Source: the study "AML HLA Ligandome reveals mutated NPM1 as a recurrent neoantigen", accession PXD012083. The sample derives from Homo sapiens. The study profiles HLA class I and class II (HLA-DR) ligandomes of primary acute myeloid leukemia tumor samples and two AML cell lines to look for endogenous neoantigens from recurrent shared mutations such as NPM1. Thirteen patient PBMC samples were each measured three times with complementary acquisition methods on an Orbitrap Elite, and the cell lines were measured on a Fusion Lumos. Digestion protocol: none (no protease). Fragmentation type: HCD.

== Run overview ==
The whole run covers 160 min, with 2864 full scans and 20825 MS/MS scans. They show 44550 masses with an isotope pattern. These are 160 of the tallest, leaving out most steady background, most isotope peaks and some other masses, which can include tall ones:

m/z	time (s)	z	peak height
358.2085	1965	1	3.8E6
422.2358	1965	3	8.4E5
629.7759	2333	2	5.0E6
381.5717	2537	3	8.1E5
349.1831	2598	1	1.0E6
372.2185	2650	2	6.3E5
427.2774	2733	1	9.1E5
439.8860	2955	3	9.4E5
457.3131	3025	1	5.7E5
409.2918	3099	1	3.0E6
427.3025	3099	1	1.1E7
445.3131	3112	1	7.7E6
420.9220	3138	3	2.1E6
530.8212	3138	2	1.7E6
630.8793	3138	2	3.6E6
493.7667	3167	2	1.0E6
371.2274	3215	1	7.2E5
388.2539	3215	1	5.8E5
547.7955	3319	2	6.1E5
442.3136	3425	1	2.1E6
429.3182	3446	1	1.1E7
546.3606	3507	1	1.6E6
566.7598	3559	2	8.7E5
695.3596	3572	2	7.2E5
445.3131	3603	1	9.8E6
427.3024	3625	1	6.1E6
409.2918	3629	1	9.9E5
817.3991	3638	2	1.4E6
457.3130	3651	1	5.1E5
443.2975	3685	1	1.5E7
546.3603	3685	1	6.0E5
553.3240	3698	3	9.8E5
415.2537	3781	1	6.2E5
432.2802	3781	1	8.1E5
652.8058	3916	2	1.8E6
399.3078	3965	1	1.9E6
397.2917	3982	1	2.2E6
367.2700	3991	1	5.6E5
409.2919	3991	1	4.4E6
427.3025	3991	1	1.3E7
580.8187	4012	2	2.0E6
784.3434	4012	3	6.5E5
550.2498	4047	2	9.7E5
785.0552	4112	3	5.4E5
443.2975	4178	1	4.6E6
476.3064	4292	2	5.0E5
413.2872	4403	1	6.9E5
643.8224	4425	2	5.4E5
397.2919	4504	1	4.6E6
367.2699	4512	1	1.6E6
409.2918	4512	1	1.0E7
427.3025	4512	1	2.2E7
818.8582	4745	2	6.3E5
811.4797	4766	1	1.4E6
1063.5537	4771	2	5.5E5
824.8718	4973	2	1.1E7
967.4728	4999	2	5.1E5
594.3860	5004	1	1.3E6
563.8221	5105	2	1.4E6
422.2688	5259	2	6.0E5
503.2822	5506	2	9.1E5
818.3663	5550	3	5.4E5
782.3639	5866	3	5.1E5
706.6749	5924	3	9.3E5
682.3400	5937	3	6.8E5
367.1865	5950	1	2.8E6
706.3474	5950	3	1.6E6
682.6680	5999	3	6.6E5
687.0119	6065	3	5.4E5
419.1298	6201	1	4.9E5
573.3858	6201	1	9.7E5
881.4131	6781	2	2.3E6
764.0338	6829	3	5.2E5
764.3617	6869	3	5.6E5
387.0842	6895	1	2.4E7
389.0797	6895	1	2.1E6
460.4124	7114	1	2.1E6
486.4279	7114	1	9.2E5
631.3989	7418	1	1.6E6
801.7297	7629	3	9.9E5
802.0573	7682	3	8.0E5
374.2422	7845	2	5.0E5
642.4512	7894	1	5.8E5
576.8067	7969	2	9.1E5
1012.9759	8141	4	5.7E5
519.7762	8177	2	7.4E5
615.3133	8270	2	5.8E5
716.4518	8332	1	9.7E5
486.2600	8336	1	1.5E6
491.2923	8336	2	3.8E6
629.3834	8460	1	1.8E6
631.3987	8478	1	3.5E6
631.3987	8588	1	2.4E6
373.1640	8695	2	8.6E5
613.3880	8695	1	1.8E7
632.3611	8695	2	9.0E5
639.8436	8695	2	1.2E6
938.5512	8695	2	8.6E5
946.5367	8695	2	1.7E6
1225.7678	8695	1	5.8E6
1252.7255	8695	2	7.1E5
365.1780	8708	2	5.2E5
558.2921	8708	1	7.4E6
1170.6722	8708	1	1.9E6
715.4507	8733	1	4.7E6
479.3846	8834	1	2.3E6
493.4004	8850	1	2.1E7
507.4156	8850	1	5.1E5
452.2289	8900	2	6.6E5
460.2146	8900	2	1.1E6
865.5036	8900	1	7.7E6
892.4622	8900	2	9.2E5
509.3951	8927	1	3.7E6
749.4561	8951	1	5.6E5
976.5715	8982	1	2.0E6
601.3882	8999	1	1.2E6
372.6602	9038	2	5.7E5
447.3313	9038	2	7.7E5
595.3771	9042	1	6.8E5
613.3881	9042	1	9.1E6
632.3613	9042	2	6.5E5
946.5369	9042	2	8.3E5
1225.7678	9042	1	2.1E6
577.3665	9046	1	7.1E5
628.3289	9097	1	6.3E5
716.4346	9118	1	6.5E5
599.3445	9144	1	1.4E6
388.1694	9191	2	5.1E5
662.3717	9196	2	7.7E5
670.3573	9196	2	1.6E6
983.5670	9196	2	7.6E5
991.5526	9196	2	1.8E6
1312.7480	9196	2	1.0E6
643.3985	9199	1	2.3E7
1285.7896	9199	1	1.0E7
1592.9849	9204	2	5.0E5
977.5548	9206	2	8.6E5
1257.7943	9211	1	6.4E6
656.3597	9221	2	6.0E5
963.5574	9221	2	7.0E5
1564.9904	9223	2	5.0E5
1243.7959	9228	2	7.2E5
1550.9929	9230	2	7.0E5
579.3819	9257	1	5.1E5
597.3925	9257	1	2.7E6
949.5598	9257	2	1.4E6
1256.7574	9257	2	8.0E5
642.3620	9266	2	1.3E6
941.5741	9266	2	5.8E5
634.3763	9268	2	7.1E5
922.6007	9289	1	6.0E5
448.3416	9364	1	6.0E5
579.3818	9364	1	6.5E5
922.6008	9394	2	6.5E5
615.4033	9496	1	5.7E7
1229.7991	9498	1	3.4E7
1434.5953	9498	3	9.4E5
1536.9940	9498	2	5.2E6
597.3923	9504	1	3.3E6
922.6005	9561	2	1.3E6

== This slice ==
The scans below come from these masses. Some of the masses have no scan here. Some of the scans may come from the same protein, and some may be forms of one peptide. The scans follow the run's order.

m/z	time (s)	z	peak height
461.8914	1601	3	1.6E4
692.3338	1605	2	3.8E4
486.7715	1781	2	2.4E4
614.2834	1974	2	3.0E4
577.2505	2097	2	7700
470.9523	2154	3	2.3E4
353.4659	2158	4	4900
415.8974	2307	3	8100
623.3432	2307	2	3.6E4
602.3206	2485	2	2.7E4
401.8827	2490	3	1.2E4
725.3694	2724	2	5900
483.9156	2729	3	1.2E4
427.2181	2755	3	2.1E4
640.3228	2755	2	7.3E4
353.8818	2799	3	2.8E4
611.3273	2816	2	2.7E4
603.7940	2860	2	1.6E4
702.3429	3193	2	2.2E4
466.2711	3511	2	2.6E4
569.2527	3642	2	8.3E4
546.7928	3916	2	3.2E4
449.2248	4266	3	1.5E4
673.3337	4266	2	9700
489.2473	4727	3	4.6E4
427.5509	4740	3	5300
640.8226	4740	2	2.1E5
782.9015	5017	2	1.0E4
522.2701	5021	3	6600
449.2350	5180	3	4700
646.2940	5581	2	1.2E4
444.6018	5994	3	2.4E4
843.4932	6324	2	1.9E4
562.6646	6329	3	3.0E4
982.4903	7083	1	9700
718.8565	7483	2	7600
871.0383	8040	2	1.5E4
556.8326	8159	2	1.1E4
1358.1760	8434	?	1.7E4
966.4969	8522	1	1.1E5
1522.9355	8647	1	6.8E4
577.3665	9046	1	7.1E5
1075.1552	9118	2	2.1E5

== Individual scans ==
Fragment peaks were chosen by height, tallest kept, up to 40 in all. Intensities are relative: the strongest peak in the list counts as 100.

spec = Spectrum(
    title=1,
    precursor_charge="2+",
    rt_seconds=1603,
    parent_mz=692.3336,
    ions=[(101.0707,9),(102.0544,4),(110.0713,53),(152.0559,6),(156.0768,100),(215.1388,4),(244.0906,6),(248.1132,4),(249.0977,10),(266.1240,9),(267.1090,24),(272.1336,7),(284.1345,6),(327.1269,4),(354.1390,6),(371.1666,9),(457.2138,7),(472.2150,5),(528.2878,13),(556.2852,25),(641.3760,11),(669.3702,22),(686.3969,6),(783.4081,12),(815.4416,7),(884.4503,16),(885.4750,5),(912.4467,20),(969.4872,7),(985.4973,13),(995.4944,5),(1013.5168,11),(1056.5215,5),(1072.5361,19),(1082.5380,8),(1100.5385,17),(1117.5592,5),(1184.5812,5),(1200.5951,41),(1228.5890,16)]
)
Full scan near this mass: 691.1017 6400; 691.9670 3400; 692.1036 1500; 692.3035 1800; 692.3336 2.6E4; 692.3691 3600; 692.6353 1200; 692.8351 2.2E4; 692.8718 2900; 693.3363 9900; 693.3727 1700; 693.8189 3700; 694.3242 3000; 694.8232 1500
Call: RDGQVINETSQH
Match probability: 0.99
Ion assignments: 101.07 immonium Q, 102.05 immonium E, 110.07 immonium H, 156.08 y1, 244.09 internal NE, 266.12 y2-18, 267.11 y2-17, 272.13 b2, 284.13 y2, 354.14 y3-17, 371.17 y3, 457.21 b4, 472.22 y4, 528.29 a5, 556.29 b5, 641.38 a6, 669.37 b6, 783.41 b7, 912.45 b8, 995.49 b9-18, 1072.54 a10, 1082.54 b10-18, 1100.54 b10, 1200.60 a11, 1228.59 b11

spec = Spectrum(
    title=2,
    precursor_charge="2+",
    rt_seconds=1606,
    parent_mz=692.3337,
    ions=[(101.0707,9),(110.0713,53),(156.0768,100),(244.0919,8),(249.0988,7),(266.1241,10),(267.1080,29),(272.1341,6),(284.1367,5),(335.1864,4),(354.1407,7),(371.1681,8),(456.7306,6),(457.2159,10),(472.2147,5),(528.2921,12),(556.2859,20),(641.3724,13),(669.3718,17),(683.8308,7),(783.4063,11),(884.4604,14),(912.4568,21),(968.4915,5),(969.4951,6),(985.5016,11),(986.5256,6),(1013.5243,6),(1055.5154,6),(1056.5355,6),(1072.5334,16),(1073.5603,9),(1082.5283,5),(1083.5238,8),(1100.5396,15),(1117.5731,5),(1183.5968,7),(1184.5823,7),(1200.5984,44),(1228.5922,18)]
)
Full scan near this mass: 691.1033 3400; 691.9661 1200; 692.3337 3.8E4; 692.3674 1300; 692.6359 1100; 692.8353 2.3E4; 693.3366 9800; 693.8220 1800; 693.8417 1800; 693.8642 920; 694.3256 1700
The same precursor as scan 1 and at about the same time. Shared peaks include that scan's b7, b8, b10, b11, y1, y2, y3 and y4.
Call: RDGQVINETSQH
Match probability: 0.99
Ion assignments: 101.07 immonium Q, 110.07 immonium H, 156.08 y1, 244.09 internal NE, 266.12 y2-18, 267.11 y2-17, 272.13 b2, 284.14 y2, 335.19 b6^2, 354.14 y3-17, 371.17 y3, 456.73 b8^2, 457.22 b4, 472.21 y4, 528.29 a5, 556.29 b5, 641.37 a6, 669.37 b6, 683.83 precursor-17^2, 783.41 b7, 884.46 a8, 912.46 b8, 1055.52 y9, 1072.53 a10, 1082.53 b10-18, 1083.52 b10-17, 1100.54 b10, 1200.60 a11, 1228.59 b11

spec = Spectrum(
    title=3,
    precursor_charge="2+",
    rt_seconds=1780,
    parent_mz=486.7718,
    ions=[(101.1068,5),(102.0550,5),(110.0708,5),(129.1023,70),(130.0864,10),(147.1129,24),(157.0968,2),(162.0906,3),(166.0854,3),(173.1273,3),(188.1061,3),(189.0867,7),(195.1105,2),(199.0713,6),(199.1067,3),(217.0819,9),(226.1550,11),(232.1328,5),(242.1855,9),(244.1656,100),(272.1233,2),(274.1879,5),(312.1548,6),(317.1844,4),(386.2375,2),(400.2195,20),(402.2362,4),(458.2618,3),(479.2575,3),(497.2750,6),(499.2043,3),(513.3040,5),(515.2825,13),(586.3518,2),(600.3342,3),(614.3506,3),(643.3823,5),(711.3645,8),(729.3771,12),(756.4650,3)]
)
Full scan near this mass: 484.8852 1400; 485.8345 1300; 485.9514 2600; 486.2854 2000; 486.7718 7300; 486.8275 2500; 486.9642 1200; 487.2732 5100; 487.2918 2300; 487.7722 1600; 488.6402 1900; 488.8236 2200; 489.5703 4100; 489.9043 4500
Call: ESLKGVDPK
Match probability: 0.99
Ion assignments: 101.11 immonium K, 102.06 a1, 129.10 y1-18, 130.09 y1-17, 147.11 y1, 157.10 internal GV, 189.09 a2, 199.07 b2-18, 217.08 b2, 226.16 y2-18, 242.19 internal LK, 244.17 y2, 272.12 internal GVD, 312.15 b3-18, 386.24 internal SLKG, 400.22 internal KGVD, 458.26 b4, 497.28 b5-18, 515.28 b5, 586.35 a6, 614.35 b6, 643.38 y6, 711.36 b7-18, 729.38 b7, 756.47 y7

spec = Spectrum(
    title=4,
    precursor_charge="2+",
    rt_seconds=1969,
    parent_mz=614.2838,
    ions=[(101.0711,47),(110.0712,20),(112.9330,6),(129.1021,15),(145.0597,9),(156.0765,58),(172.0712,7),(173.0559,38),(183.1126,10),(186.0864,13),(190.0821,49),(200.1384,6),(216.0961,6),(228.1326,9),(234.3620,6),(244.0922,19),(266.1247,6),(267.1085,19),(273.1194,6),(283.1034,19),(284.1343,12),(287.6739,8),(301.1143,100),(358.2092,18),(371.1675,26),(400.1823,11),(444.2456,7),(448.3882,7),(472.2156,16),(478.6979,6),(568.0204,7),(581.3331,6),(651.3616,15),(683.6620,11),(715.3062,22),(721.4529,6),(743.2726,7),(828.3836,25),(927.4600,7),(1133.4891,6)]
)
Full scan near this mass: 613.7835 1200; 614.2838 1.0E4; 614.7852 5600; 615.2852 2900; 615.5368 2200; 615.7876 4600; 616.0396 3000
Against scan 1, this peptide measures about 156.10 Da lighter. Recurring here: that scan's y1, y2, y3 and y4. Shifted by that mass: that scan's b4 to 301.11 (b3 here), b5 to 400.18 (b4 here).
Call: DGQVINETSQH
Match probability: 0.99
Ion assignments: 101.07 immonium Q, 110.07 immonium H, 145.06 a2, 156.08 y1, 173.06 b2, 186.09 internal GQ, 200.14 internal QV-28, 216.10 internal SQ, 228.13 internal QV, 244.09 internal NE, 266.12 y2-18, 267.11 y2-17, 273.12 a3, 283.10 b3-18, 284.13 y2, 301.11 b3, 371.17 y3, 400.18 b4, 472.22 y4, 715.31 y6, 828.38 y7, 927.46 y8

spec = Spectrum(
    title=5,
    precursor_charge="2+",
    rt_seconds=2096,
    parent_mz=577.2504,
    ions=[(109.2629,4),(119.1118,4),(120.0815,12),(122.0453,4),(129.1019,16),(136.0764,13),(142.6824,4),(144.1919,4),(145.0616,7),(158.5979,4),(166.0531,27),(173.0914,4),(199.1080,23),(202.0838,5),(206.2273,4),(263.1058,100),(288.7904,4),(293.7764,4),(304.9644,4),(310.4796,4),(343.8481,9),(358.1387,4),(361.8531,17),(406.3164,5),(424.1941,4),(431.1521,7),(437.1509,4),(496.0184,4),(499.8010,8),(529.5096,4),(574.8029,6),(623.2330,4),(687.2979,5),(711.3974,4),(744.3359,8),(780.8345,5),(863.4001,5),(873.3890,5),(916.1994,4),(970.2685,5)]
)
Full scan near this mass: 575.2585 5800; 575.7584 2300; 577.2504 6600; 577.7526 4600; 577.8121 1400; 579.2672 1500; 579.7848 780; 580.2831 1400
Call: SGGNDKQGFPM[Oxidation]
Match probability: 0.99
Ion assignments: 120.08 immonium F, 145.06 b2, 166.05 y1, 199.11 y2-64, 202.08 b3, 263.11 y2, 431.15 b5, 687.30 b7, 744.34 b8, 873.39 b9-18

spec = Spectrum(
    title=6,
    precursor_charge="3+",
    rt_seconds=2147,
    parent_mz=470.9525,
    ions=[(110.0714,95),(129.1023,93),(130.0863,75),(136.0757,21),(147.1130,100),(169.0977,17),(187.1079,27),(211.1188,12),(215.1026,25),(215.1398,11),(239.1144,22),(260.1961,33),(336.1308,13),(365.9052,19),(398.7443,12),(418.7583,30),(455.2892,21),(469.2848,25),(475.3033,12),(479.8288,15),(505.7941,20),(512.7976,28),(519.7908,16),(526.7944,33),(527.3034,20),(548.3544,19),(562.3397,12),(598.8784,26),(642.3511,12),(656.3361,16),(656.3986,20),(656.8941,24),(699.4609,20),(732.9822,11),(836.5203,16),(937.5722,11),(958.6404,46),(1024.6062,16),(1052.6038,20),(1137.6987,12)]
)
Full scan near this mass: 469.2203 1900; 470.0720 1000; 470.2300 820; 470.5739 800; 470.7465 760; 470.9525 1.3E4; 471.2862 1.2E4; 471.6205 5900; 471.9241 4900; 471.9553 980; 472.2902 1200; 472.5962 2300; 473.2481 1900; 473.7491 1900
Call: VDTHSKRTLLIK
Match probability: 0.99
Ion assignments: 110.07 immonium H, 129.10 y1-18, 130.09 y1-17, 147.11 y1, 187.11 a2, 211.12 internal TH-28, 215.10 b2, 215.14 internal TL, 239.11 internal TH, 260.20 y2, 365.91 y9^3, 479.83 y8^2, 519.79 b9^2, 548.35 y9^2, 598.88 y10^2, 656.40 y11^2, 656.89 y11^2 iso1, 958.64 y8

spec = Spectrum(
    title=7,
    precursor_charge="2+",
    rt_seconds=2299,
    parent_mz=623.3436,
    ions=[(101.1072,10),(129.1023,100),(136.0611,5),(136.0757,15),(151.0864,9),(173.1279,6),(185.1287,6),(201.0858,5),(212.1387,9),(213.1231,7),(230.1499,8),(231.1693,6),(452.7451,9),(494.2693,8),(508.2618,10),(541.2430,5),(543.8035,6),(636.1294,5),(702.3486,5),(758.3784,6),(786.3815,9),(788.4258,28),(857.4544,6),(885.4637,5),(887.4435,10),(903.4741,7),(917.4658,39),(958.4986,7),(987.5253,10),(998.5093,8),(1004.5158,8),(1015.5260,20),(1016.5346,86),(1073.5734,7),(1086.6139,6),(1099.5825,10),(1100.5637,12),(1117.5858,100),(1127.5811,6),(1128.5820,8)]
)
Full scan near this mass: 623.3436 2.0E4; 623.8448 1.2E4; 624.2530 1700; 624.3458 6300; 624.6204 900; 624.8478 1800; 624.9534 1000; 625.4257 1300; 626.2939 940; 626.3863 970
Call: KTVETRDGQVI
Match probability: 0.99
Ion assignments: 101.11 a1, 212.14 b2-18, 213.12 b2-17, 230.15 b2, 231.17 y2, 508.26 b9^2, 788.43 y7, 917.47 y8, 987.53 a9, 1015.53 b9, 1016.53 y9, 1099.58 y10-18, 1100.56 y10-17, 1117.59 y10

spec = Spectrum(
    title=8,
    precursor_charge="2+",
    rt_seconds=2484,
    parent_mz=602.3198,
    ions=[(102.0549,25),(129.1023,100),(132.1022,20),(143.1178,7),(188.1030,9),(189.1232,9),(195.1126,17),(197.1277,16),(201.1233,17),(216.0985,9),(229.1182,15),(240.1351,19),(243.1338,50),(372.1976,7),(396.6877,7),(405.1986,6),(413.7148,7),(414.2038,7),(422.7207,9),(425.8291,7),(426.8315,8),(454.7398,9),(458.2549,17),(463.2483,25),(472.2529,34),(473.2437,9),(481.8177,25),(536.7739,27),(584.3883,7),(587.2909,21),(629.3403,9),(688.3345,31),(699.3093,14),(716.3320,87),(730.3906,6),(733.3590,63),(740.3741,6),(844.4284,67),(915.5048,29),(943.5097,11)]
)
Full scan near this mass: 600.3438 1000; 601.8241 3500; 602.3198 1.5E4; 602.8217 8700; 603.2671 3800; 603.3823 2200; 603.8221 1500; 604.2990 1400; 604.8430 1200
Call: NTRTNEKVEL
Match probability: 0.99
Ion assignments: 102.05 immonium E, 132.10 y1, 188.10 a2, 201.12 internal VE-28, 216.10 b2, 229.12 internal VE, 243.13 y2-18, 372.20 b3, 413.71 b7-18^2, 414.20 b7-17^2, 422.72 b7^2, 463.25 b8-18^2, 472.25 b8^2, 473.24 b4, 536.77 b9^2, 587.29 b5, 688.33 a6, 699.31 b6-17, 716.33 b6, 844.43 b7

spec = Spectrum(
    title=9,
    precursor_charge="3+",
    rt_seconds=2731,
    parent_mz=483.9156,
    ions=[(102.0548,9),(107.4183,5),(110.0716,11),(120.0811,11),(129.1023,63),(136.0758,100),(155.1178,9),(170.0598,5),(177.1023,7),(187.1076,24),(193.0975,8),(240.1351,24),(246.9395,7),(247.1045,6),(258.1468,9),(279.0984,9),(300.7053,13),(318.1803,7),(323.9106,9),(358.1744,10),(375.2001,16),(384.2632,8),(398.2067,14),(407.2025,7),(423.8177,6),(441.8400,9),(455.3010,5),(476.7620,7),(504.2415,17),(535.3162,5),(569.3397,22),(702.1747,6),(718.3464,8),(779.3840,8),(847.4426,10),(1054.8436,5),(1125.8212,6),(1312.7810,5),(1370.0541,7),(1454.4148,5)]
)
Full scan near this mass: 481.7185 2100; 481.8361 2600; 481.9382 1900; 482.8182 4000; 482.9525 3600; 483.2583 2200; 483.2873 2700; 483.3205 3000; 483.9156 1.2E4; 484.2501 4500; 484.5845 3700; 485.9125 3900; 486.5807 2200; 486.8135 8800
Call: KALAAGGYDVEKNN
Match probability: 0.99
Ion assignments: 102.05 immonium E, 136.08 immonium Y, 247.10 y2, 358.17 y3-17, 375.20 y3, 384.26 b4, 455.30 b5, 504.24 y4, 569.34 b7, 718.35 y6, 847.44 b9

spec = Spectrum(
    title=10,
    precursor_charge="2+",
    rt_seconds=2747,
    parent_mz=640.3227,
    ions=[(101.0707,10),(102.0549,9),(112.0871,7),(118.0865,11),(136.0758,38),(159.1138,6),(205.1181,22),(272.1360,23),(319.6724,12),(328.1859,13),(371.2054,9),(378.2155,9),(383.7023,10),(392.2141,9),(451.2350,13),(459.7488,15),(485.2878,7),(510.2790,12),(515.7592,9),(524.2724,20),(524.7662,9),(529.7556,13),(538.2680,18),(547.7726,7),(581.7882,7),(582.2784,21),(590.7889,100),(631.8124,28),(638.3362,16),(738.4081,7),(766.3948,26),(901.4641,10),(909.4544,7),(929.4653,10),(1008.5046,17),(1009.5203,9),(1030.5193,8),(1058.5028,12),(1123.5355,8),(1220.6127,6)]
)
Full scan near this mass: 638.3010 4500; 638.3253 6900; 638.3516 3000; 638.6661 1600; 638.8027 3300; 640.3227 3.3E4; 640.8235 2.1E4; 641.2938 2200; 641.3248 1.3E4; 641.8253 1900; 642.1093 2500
Call: RDVRQQYESV
Match probability: 0.99
Ion assignments: 101.07 immonium Q, 102.05 immonium E, 112.09 immonium R-17, 118.09 y1, 136.08 immonium Y, 205.12 y2, 272.14 b2, 319.67 b5-17^2, 328.19 b5^2, 371.21 b3, 383.70 b6-17^2, 392.21 b6^2, 510.28 b4-17, 529.76 b8-17^2, 538.27 b8^2, 581.79 b9^2, 631.81 precursor-17^2, 638.34 b5-17, 766.39 b6-17, 909.45 y7, 929.47 b7-17, 1008.50 y8, 1058.50 b8-17, 1123.54 y9

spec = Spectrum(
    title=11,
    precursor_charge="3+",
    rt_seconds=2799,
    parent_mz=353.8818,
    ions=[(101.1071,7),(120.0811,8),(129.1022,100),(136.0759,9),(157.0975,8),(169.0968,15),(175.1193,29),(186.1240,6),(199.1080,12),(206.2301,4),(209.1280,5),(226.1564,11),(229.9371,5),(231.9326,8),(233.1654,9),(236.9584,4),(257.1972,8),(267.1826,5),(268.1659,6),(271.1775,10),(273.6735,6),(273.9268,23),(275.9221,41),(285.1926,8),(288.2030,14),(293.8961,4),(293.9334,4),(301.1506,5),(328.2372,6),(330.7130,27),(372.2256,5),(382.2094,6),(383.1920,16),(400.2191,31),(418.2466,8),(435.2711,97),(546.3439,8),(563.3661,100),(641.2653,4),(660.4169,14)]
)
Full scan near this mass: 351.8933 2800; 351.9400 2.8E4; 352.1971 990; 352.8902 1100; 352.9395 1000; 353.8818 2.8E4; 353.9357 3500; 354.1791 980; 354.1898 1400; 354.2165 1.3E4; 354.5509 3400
Call: KGVDPKFLR
Match probability: 0.99
Ion assignments: 101.11 a1, 120.08 immonium F, 129.10 internal GV-28, 157.10 internal GV, 169.10 b2-17, 175.12 y1, 186.12 b2, 226.16 internal PK, 257.20 a3, 267.18 b3-18, 268.17 b3-17, 271.18 y2-17, 273.67 y4-17^2, 285.19 b3, 288.20 y2, 330.71 y5^2, 372.23 a4, 382.21 b4-18, 383.19 b4-17, 400.22 b4, 418.25 y3-17, 435.27 y3, 546.34 y4-17, 563.37 y4, 660.42 y5

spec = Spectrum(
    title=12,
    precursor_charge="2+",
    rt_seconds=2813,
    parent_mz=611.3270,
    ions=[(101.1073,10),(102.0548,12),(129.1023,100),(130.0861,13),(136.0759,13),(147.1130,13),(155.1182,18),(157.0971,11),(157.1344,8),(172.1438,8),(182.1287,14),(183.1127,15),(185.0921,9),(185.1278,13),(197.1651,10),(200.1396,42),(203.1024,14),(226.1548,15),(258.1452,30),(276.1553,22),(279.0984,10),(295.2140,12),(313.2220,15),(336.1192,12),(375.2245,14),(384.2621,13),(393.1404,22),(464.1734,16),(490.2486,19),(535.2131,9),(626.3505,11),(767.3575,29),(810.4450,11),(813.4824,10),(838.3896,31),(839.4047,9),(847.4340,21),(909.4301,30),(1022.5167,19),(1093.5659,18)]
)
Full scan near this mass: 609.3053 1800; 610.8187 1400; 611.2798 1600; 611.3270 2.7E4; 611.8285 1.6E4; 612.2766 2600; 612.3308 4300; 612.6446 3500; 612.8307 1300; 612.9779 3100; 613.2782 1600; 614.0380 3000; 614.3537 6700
Against scan 9, the neutral mass is about 228.09 Da lighter. The peaks in common include scan 9's b4 and b9. Shifted by that mass: scan 9's y3 to 147.11 (y1 here), y4 to 276.16 (y2 here), y6 to 490.25 (y4 here).
Call: KALAAGGYDVEK
Match probability: 0.99
Ion assignments: 101.11 a1, 102.05 immonium E, 129.10 y1-18, 130.09 y1-17, 136.08 immonium Y, 147.11 y1, 157.13 internal AL-28, 172.14 a2, 182.13 b2-18, 183.11 b2-17, 185.13 internal AL, 200.14 b2, 258.15 y2-18, 276.16 y2, 279.10 internal YD, 295.21 b3-18, 313.22 b3, 336.12 internal GYD, 375.22 y3, 384.26 b4, 393.14 internal GGYD, 490.25 y4, 767.36 y7, 838.39 y8, 847.43 b9, 909.43 y9, 1022.52 y10, 1093.57 y11

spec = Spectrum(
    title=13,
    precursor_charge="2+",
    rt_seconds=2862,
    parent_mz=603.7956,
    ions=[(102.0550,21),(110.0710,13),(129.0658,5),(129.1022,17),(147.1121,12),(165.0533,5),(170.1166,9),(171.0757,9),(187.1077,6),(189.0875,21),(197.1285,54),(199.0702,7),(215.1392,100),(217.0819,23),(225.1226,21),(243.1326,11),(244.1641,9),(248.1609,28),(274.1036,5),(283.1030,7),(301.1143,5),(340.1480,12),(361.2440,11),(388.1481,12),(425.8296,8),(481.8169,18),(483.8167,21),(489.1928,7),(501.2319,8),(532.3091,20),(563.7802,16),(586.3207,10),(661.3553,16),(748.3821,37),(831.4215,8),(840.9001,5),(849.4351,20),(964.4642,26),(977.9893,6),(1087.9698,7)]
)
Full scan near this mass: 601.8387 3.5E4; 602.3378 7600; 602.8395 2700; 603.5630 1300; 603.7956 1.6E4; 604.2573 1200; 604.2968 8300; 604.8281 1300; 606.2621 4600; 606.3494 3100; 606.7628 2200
Call: ELDTSEGNITK
Match probability: 0.99
Ion assignments: 102.06 a1, 129.10 y1-18, 147.11 y1, 171.08 internal TS-18, 189.09 internal TS, 199.07 internal DT-18, 215.14 a2, 217.08 internal DT, 225.12 b2-18, 243.13 b2, 248.16 y2, 274.10 internal SEG, 283.10 internal EGN-18, 301.11 internal EGN, 340.15 b3-18, 361.24 y3, 388.15 internal SEGN, 532.31 y5, 661.36 y6, 748.38 y7, 831.42 y8-18, 849.44 y8, 964.46 y9

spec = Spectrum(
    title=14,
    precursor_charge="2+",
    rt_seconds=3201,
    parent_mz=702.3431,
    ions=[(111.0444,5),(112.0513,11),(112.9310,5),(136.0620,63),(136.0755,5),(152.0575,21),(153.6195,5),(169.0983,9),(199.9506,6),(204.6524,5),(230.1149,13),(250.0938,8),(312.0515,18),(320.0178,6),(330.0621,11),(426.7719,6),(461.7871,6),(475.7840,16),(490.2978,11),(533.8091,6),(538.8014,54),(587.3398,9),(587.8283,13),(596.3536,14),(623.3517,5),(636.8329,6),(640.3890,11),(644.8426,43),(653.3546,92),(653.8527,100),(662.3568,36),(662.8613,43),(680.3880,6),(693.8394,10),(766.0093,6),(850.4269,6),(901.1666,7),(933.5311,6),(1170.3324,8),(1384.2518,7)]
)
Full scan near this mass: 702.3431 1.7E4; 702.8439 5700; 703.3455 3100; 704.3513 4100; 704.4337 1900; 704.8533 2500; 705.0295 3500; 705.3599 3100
Call: no peptide assigned

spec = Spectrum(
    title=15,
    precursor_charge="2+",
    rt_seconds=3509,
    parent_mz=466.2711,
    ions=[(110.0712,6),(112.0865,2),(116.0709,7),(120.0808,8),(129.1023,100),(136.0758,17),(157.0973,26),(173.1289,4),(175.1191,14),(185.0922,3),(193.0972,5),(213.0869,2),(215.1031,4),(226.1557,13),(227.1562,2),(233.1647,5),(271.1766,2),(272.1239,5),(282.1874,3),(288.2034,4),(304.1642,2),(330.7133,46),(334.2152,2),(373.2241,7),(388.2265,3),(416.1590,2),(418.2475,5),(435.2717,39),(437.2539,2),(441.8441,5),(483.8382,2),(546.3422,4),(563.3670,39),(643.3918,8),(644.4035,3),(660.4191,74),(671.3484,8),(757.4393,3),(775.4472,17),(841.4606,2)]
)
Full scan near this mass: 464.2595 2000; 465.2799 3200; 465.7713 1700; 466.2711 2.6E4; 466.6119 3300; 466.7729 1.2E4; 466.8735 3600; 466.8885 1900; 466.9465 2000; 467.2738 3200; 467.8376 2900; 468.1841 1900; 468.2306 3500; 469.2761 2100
Relative to scan 11, this peptide measures about 128.10 Da lighter. Recurring here: that scan's y1, y2, y3, y4, y5 and y5^2. Moved by the same mass: scan 11's b3 to 157.10 (b2 here), b4 to 272.12 (b3 here).
Call: GVDPKFLR
Match probability: 0.99
Ion assignments: 112.09 immonium R-17, 120.08 immonium F, 129.10 a2, 157.10 b2, 175.12 y1, 185.09 internal DP-28, 213.09 internal DP, 215.10 internal VD, 226.16 internal PK, 227.16 internal PK iso1, 271.18 y2-17, 272.12 b3, 282.19 y4^2, 288.20 y2, 330.71 y5^2, 373.22 internal PKF, 388.23 y6^2, 418.25 y3-17, 435.27 y3, 546.34 y4-17, 563.37 y4, 643.39 y5-17, 660.42 y5, 775.45 y6

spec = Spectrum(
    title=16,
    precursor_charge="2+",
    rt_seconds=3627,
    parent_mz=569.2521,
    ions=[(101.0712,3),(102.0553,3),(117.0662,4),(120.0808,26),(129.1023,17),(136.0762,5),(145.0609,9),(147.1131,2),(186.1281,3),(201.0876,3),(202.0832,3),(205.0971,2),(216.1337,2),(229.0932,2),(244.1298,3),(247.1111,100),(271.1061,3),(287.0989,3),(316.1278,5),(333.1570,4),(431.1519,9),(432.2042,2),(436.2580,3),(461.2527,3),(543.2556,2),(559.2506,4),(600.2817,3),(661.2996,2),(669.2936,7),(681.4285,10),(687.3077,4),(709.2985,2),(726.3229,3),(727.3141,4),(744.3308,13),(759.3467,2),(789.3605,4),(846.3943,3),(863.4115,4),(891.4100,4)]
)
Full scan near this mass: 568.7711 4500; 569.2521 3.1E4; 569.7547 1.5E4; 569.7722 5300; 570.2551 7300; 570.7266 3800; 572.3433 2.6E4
Against scan 5, the neutral mass is about 16.00 Da lighter. The peaks in common include that scan's b2, b3, b5, b7 and b8. Shifted by that mass: that scan's y2 to 247.11.
Call: SGGNDKQGFPM
Match probability: 0.99
Ion assignments: 101.07 immonium Q, 117.07 a2, 120.08 immonium F, 145.06 b2, 202.08 b3, 205.10 internal GF, 216.13 internal DK-28, 229.09 internal GGN, 244.13 internal DK, 247.11 y2, 287.10 internal GND, 316.13 b4, 333.16 internal QGF, 431.15 b5, 461.25 internal KQGF, 559.25 b6, 669.29 b7-18, 687.31 b7, 726.32 b8-18, 727.31 b8-17, 744.33 b8, 891.41 b9

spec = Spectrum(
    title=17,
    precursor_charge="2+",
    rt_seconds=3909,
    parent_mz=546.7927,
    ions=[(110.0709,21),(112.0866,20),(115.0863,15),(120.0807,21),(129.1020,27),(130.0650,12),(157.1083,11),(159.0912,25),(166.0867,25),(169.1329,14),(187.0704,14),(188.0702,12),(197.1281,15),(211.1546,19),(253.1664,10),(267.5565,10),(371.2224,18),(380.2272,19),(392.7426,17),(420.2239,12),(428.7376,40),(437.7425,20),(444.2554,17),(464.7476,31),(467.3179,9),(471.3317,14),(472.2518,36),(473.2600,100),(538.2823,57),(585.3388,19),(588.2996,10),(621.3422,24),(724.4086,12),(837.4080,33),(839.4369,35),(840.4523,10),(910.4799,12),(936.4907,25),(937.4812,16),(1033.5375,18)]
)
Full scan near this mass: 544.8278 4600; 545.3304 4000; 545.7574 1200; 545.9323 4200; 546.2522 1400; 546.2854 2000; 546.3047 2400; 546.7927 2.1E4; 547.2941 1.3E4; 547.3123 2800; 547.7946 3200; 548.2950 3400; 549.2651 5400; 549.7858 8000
Call: RVSEIRDAF
Match probability: 0.99
Ion assignments: 112.09 immonium R-17, 120.08 immonium F, 166.09 y1, 187.07 internal DA, 371.22 b6^2, 420.22 b7-17^2, 428.74 b7^2, 444.26 a4, 472.25 b4, 538.28 precursor-17^2, 585.34 b5, 621.34 y5, 724.41 b6-17, 837.41 y7, 839.44 b7-17, 910.48 b8-17, 936.49 y8

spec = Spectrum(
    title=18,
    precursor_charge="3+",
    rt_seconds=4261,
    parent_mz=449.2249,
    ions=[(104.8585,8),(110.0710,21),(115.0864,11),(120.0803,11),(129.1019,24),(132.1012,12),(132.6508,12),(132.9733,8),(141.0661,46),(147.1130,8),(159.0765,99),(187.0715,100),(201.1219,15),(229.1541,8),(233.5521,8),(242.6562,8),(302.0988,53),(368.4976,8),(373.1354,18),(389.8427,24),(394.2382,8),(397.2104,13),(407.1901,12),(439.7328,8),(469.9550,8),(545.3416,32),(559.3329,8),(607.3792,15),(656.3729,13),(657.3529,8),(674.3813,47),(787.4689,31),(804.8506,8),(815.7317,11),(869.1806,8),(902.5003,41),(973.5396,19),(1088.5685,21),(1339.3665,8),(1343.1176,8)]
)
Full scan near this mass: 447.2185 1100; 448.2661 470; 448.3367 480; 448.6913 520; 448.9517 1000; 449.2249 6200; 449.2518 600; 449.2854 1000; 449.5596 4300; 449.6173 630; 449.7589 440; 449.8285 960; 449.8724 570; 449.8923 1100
Call: ADADADLEERLK
Match probability: 0.99
Ion assignments: 129.10 y1-18, 147.11 y1, 159.08 a2, 187.07 b2, 302.10 internal DAD, 373.14 b4, 394.24 y6^2, 545.34 y4, 656.37 y5-18, 657.35 y5-17, 674.38 y5, 787.47 y6, 902.50 y7, 973.54 y8, 1088.57 y9

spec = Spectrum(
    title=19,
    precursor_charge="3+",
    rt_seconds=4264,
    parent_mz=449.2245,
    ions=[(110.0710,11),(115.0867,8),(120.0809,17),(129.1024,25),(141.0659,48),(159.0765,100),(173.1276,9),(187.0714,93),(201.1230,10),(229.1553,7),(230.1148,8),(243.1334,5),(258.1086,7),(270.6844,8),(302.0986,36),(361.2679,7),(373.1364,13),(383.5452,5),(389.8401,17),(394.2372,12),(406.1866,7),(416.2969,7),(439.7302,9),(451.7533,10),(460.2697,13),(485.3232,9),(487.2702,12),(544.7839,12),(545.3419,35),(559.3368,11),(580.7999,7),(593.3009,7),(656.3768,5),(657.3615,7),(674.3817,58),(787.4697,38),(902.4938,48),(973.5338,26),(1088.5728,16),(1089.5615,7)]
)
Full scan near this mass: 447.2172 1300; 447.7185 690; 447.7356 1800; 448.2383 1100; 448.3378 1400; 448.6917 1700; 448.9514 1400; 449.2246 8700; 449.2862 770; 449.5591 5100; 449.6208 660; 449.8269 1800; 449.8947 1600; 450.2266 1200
Same precursor as scan 18 and at about the same time. Shared peaks include that scan's b2, b4, y4, y5, y6, y6^2, y7 and y8.
Call: ADADADLEERLK
Match probability: 0.99
Ion assignments: 129.10 y1-18, 159.08 a2, 187.07 b2, 230.11 a3, 243.13 internal LE, 258.11 b3, 302.10 internal DAD, 373.14 b4, 394.24 y6^2, 416.30 y3, 451.75 y7^2, 487.27 y8^2, 544.78 y9^2, 545.34 y4, 656.38 y5-18, 657.36 y5-17, 674.38 y5, 787.47 y6, 902.49 y7, 973.53 y8

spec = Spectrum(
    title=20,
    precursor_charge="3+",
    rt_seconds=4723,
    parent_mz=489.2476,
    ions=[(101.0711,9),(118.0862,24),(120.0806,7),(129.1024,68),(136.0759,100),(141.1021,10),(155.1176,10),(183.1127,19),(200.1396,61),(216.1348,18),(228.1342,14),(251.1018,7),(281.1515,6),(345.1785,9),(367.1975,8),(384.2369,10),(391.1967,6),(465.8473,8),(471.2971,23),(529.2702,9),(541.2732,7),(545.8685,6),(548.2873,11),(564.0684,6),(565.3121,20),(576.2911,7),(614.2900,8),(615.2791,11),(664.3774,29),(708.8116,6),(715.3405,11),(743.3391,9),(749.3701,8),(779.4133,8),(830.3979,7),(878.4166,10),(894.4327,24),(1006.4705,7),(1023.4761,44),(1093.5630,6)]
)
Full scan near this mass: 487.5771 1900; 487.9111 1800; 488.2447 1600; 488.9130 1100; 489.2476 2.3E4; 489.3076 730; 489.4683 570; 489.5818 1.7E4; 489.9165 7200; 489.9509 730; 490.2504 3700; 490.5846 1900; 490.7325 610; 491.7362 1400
Call: NLSKEDDVRQYV
Match probability: 0.99
Ion assignments: 101.07 immonium Q, 118.09 y1, 136.08 immonium Y, 200.14 a2, 216.13 internal SK, 228.13 b2, 281.15 y2, 345.18 internal SKE, 384.24 internal VRQ, 391.20 y3-18, 529.27 b9^2, 548.29 y4-17, 565.31 y4, 576.29 y9^2, 664.38 y5, 779.41 y6, 894.43 y7, 1023.48 y8

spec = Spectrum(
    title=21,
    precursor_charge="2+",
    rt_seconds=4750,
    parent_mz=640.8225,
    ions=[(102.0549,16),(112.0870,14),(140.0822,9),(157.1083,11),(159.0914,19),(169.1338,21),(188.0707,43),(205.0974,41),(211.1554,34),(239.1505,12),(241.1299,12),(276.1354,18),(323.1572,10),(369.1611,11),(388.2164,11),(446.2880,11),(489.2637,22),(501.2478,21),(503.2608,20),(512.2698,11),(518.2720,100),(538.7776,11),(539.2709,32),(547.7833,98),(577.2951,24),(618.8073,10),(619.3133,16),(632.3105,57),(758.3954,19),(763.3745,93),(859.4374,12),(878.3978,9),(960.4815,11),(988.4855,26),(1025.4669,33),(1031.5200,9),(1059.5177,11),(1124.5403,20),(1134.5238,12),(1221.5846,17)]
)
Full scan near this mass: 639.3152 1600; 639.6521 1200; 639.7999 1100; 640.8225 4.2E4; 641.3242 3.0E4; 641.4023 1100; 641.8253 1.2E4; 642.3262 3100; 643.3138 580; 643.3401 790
Call: RVFDTRTEAW
Match probability: 0.99
Ion assignments: 102.05 immonium E, 112.09 immonium R-17, 159.09 immonium W, 205.10 y1, 239.15 b2-17, 276.14 y2, 323.16 y5-17^2, 388.22 b6^2, 501.25 b4-17, 503.26 b8^2, 518.27 b4, 538.78 b9^2, 619.31 b5, 632.31 precursor-17^2, 758.40 b6-17, 763.37 y6, 859.44 b7-17, 878.40 y7, 988.49 b8-17, 1025.47 y8, 1059.52 b9-17, 1124.54 y9

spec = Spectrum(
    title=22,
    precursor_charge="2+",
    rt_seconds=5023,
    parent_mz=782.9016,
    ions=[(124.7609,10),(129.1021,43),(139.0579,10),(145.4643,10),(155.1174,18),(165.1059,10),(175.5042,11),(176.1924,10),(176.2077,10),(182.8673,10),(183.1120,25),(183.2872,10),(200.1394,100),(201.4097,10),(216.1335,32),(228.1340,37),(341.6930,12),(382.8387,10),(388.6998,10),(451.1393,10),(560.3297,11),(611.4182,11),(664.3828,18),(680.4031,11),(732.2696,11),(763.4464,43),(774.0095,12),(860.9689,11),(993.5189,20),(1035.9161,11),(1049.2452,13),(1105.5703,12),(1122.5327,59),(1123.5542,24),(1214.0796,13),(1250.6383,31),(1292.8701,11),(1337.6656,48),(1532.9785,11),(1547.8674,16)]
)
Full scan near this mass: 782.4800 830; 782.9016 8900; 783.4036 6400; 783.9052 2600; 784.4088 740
Relative to scan 20, the neutral mass is about 99.07 Da heavier. Recurring here: scan 20's b2. Shifted by that mass: that scan's y4 to 664.38 (y5 here), y5 to 763.45 (y6 here), y7 to 993.52 (y8 here), y8 to 1122.53 (y9 here).
Call: NLSKEDDVRQYVV
Match probability: 0.99
Ion assignments: 200.14 a2, 216.13 internal SK, 228.13 b2, 664.38 y5, 763.45 y6, 993.52 y8, 1122.53 y9, 1250.64 y10, 1337.67 y11

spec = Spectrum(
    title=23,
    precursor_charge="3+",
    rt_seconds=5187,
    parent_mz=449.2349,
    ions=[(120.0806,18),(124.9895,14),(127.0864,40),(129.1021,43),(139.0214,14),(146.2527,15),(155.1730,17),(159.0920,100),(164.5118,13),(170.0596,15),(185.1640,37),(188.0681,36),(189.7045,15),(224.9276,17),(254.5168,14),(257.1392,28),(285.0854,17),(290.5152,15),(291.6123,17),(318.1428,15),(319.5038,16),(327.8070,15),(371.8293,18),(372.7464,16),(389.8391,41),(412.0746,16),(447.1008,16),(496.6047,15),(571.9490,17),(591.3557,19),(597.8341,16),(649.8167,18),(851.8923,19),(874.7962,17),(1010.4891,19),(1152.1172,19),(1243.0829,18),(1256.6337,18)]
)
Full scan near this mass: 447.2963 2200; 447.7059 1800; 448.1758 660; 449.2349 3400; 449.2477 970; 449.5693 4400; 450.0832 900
Call: none found

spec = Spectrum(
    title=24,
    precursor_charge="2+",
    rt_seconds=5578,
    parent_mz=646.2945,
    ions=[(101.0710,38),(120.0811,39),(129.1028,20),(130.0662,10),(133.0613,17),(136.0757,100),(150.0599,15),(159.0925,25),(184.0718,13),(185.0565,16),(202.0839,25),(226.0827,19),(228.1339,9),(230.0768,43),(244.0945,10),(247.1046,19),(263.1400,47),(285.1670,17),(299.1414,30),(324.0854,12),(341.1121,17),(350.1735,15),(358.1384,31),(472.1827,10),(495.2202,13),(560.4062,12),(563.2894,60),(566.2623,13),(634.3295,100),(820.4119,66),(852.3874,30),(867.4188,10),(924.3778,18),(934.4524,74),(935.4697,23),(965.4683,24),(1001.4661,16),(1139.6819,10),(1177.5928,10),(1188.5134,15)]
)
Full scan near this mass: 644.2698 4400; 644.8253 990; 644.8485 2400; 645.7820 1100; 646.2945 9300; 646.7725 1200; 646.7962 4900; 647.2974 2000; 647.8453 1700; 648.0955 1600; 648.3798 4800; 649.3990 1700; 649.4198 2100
Call: NDQNWAGRSPF
Match probability: 0.99
Ion assignments: 101.07 immonium Q, 120.08 immonium F, 159.09 immonium W, 202.08 a2, 230.08 b2, 244.09 internal DQ, 263.14 y2, 285.17 internal AGR, 341.11 b3-17, 350.17 y3, 358.14 b3, 472.18 b4, 563.29 y5, 634.33 y6, 820.41 y7, 934.45 y8

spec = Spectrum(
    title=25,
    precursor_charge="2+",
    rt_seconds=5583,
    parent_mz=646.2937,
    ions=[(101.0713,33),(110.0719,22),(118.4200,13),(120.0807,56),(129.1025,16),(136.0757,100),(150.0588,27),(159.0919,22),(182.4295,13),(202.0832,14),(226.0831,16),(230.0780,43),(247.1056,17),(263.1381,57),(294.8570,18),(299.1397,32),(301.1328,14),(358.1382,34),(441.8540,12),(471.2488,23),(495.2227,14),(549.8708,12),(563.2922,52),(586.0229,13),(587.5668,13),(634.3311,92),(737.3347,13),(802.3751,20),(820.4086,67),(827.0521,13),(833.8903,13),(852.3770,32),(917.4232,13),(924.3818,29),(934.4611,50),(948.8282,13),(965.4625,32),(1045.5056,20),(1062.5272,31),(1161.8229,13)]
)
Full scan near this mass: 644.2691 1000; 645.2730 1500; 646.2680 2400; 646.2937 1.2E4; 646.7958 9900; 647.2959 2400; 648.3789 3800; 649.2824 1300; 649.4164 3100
Same precursor as scan 24 and at about the same time. The peaks in common include scan 24's b2, b3, y2, y5, y6, y7 and y8.
Call: NDQNWAGRSPF
Match probability: 0.99
Ion assignments: 101.07 immonium Q, 120.08 immonium F, 159.09 immonium W, 202.08 a2, 230.08 b2, 263.14 y2, 301.13 internal NW, 358.14 b3, 471.25 internal WAGR, 563.29 y5, 634.33 y6, 820.41 y7, 917.42 y8-17, 934.46 y8, 1045.51 y9-17, 1062.53 y9

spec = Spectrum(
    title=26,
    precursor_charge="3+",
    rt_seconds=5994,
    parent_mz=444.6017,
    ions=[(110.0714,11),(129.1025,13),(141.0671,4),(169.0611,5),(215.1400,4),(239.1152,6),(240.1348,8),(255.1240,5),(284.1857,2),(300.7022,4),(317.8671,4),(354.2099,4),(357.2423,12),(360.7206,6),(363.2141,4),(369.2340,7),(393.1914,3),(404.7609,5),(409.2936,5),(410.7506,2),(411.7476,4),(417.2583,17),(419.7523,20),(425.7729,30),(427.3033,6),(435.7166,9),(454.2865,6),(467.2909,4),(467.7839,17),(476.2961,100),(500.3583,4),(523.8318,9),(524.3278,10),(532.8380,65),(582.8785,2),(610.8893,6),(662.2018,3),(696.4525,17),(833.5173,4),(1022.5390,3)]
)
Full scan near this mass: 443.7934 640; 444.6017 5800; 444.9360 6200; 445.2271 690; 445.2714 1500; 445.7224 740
Call: [Gln->pyro-Glu]-QGVLTHGRVRLL
Match probability: 0.99
Ion assignments: 110.07 immonium H, 141.07 a2, 169.06 b2, 215.14 internal LT, 239.12 internal TH, 240.13 a3, 357.24 y6^2, 417.26 y7-17^2, 425.77 y7^2, 467.29 y8-18^2, 467.78 y8-17^2, 476.30 y8^2, 500.36 y4, 523.83 y9-18^2, 524.33 y9-17^2, 532.84 y9^2, 610.89 y11^2, 696.45 y6-17, 833.52 y7-17

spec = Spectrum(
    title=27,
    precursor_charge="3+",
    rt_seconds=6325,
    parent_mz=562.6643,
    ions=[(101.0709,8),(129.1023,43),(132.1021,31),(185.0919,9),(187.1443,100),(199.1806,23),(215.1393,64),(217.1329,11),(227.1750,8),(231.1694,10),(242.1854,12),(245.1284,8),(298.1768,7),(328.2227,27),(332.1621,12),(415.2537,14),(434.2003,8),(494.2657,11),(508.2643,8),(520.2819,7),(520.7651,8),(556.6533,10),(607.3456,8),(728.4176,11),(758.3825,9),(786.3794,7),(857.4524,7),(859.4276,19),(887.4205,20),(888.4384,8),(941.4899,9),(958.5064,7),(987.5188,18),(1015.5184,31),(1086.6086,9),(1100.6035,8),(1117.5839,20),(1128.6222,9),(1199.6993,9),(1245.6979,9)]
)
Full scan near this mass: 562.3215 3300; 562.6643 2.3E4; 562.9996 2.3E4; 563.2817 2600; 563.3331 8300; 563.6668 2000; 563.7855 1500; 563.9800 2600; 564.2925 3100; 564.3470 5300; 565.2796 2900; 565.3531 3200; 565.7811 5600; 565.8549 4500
Compared with scan 7, this peptide measures about 440.30 Da heavier. Shared peaks include scan 7's y2 and y10. Shifted by that mass, divided by the ion's charge: scan 7's b9^2 to 728.42 (b13^2 here).
Call: TLLIKTVETRDGQVI
Match probability: 0.90
Ion assignments: 101.07 immonium Q, 132.10 y1, 187.14 a2, 199.18 internal LL-28, 215.14 b2, 227.18 internal LL, 231.17 y2, 242.19 internal IK, 328.22 b3, 556.65 precursor-18^3, 728.42 b13^2, 1117.58 y10, 1245.70 y11

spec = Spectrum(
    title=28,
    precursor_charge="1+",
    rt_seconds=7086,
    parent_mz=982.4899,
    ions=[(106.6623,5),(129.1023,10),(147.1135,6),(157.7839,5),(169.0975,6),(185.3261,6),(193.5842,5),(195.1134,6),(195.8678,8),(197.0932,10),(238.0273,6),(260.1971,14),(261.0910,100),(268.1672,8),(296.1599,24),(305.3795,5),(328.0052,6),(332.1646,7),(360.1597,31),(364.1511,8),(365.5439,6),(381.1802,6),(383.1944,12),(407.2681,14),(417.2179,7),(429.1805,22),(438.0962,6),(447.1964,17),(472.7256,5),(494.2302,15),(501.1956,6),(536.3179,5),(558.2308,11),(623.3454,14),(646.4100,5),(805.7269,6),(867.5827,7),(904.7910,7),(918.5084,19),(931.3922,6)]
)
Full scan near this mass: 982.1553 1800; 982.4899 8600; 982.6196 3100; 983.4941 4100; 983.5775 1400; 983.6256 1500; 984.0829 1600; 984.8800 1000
Call: [Acetyl]-AM[Oxidation]VSEFLK
Match probability: 0.99
Ion assignments: 129.10 y1-18, 147.11 y1, 197.09 b2-64, 260.20 y2, 261.09 b2, 296.16 b3-64, 332.16 a3, 360.16 b3, 364.15 internal SEF, 383.19 b4-64, 407.27 y3, 429.18 b4-18, 447.20 b4, 536.32 y4, 558.23 b5-18, 623.35 y5

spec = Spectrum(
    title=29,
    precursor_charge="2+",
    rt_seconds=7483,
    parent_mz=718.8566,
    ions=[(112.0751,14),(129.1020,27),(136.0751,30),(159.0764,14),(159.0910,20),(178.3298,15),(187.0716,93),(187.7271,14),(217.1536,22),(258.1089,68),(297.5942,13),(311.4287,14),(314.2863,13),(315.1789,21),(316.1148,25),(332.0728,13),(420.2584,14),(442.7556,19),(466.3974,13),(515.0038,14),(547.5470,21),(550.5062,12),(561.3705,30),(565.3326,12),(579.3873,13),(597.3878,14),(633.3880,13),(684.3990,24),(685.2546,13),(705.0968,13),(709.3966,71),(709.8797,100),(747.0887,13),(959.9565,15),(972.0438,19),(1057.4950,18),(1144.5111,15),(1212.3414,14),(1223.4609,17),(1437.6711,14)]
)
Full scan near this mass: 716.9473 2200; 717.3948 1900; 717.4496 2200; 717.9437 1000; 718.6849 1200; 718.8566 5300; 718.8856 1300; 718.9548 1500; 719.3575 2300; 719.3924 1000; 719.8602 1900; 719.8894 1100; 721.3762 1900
Call: ADALGEEWKGYVV
Match probability: 0.85
Ion assignments: 136.08 immonium Y, 159.08 a2, 159.09 immonium W, 187.07 b2, 217.15 y2, 258.11 b3, 316.11 internal GEE, 565.33 y5, 1057.50 b10

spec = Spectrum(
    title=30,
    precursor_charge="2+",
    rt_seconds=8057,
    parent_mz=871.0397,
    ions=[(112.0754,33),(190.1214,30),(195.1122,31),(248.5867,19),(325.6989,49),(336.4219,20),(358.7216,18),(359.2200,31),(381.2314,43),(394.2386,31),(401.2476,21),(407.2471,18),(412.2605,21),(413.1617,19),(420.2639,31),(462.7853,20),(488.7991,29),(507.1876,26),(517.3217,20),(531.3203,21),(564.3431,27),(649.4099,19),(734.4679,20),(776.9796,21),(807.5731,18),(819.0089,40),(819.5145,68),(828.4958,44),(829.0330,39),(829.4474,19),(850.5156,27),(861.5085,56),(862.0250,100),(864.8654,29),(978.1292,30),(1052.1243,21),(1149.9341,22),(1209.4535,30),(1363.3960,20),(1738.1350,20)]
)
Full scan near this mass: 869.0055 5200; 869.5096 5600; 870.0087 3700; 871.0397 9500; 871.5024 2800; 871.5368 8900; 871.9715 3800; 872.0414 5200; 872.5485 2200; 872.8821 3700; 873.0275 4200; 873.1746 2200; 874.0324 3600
Call: not identified

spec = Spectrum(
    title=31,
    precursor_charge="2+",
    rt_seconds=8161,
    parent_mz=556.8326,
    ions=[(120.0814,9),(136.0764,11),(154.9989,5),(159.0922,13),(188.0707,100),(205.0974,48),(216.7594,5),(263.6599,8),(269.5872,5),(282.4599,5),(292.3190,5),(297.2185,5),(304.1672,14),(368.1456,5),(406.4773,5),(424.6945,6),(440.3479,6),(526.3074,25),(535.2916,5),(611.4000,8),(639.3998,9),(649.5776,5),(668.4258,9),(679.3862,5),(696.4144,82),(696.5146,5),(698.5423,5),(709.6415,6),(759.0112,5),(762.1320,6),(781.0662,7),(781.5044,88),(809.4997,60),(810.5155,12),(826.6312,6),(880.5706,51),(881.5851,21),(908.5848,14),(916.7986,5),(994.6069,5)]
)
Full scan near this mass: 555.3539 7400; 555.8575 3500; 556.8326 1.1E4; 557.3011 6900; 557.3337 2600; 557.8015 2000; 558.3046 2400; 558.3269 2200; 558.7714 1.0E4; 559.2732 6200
Call: RQAAVLGLVW
Match probability: 0.99
Ion assignments: 159.09 immonium W, 205.10 y1, 263.66 b5^2, 304.17 y2, 526.31 b5, 611.40 a6, 639.40 b6, 668.43 a7, 679.39 b7-17, 696.41 b7, 781.50 a8, 809.50 b8, 880.57 a9, 908.58 b9

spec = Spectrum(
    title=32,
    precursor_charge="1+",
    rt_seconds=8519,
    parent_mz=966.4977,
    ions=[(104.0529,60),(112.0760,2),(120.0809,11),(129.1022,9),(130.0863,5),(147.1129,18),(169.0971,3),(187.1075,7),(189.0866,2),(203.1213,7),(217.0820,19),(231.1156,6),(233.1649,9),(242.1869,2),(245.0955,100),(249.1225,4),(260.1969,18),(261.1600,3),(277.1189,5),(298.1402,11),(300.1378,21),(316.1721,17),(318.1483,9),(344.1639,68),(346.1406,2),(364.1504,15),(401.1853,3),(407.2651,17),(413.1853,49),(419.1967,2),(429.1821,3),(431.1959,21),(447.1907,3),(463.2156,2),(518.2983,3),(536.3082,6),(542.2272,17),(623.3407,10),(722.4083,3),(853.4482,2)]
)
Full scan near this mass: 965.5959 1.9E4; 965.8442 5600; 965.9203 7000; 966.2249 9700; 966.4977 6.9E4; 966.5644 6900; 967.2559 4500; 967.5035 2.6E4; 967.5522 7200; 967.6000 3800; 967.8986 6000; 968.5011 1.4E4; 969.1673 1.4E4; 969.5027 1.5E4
Against scan 28, the neutral mass is about 15.99 Da lighter. Shared peaks include scan 28's y1, y2, y3, y4 and y5. Moved by the same mass: that scan's b2 to 245.10, b3 to 344.16, b4 to 431.20.
Call: [Acetyl]-AMVSEFLK
Match probability: 0.99
Ion assignments: 104.05 immonium M, 120.08 immonium F, 129.10 y1-18, 147.11 y1, 169.10 internal VS-18, 187.11 internal VS, 189.09 internal SE-28, 203.12 internal MV-28, 217.08 internal SE, 231.12 internal MV, 233.16 internal FL-28, 242.19 y2-18, 245.10 b2, 249.12 internal EF-28, 260.20 y2, 261.16 internal FL, 277.12 internal EF, 300.14 internal MVS-18, 316.17 a3, 318.15 internal MVS, 344.16 b3, 346.14 internal SEF-18, 364.15 internal SEF, 407.27 y3, 413.19 b4-18, 431.20 b4, 447.19 internal MVSE, 463.22 internal VSEF, 518.30 y4-18, 536.31 y4, 542.23 b5-18, 623.34 y5, 722.41 y6, 853.45 y7

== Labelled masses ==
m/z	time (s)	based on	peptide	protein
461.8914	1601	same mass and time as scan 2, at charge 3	RDGQVINETSQH	VIM
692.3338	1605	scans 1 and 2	RDGQVINETSQH	VIM
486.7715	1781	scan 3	ESLKGVDPK	RPL29
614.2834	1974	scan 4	DGQVINETSQH	VIM
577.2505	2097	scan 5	SGGNDKQGFPM[Oxidation]	RPS6
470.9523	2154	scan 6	VDTHSKRTLLIK	VIM
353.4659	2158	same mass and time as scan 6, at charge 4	VDTHSKRTLLIK	VIM
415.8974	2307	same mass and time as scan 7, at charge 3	KTVETRDGQVI	VIM
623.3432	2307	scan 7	KTVETRDGQVI	VIM
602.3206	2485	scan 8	NTRTNEKVEL	VIM
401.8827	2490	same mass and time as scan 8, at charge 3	NTRTNEKVEL	VIM
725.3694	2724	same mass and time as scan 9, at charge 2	KALAAGGYDVEKNN	H1-5
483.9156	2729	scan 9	KALAAGGYDVEKNN	H1-5
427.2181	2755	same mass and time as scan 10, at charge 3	RDVRQQYESV	VIM
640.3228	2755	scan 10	RDVRQQYESV	VIM
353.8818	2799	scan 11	KGVDPKFLR	RPL29
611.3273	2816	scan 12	KALAAGGYDVEK	H1-5
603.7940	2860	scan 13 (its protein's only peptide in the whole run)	ELDTSEGNITK	RIPOR2 (rests on one peptide)
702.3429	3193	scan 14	unassigned	-
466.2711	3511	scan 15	GVDPKFLR	RPL29
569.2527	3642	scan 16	SGGNDKQGFPM	RPS6
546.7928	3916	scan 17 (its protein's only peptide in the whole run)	RVSEIRDAF	ARHGAP4 (rests on one peptide)
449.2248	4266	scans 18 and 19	ADADADLEERLK	CHMP2A
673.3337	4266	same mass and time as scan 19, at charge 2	ADADADLEERLK	CHMP2A
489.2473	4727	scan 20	NLSKEDDVRQYV	RPS6
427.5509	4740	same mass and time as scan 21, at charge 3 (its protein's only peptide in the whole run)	RVFDTRTEAW	KLHDC3 (rests on one peptide)
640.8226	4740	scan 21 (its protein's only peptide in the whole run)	RVFDTRTEAW	KLHDC3 (rests on one peptide)
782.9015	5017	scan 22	NLSKEDDVRQYVV	RPS6
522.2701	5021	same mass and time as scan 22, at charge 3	NLSKEDDVRQYVV	RPS6
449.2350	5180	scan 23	unassigned	-
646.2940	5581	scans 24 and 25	NDQNWAGRSPF	EVI2B
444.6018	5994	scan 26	[Gln->pyro-Glu]-QGVLTHGRVRLL	RPS6
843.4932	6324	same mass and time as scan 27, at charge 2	TLLIKTVETRDGQVI	VIM
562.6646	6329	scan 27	TLLIKTVETRDGQVI	VIM
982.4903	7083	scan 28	[Acetyl]-AM[Oxidation]VSEFLK	ANXA1
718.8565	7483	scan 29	ADALGEEWKGYVV	RPS6
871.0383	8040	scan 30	unassigned	-
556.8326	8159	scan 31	RQAAVLGLVW	TMC6
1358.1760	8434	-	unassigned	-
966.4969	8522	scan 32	[Acetyl]-AMVSEFLK	ANXA1
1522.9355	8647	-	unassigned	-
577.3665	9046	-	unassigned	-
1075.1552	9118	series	likely an ethoxylated polymer, one of a series with steps of C2H4O	-

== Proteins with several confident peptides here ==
- Scans 1, 2, 4, 6, 7, 8, 10 and 27: 7 peptides of Vimentin (VIM, P08670). These scans cover residues 98-107, 270-279 and 434-461 of its 466 residues.
- Scans 3, 11 and 15: 3 peptides of Large ribosomal subunit protein eL29 (RPL29, P47914). These scans cover residues 30-41 of its 159 residues.
- Scans 5, 16, 20, 22, 26 and 29: 5 peptides of Small ribosomal subunit protein eS6 (RPS6, P62753). These scans cover residues 38-50, 53-63, 65-76 and 146-158 of its 249 residues.
- Scans 9 and 12: 2 peptides of Histone H1.5 (H1-5, P16401). These scans cover residues 67-80 of its 226 residues.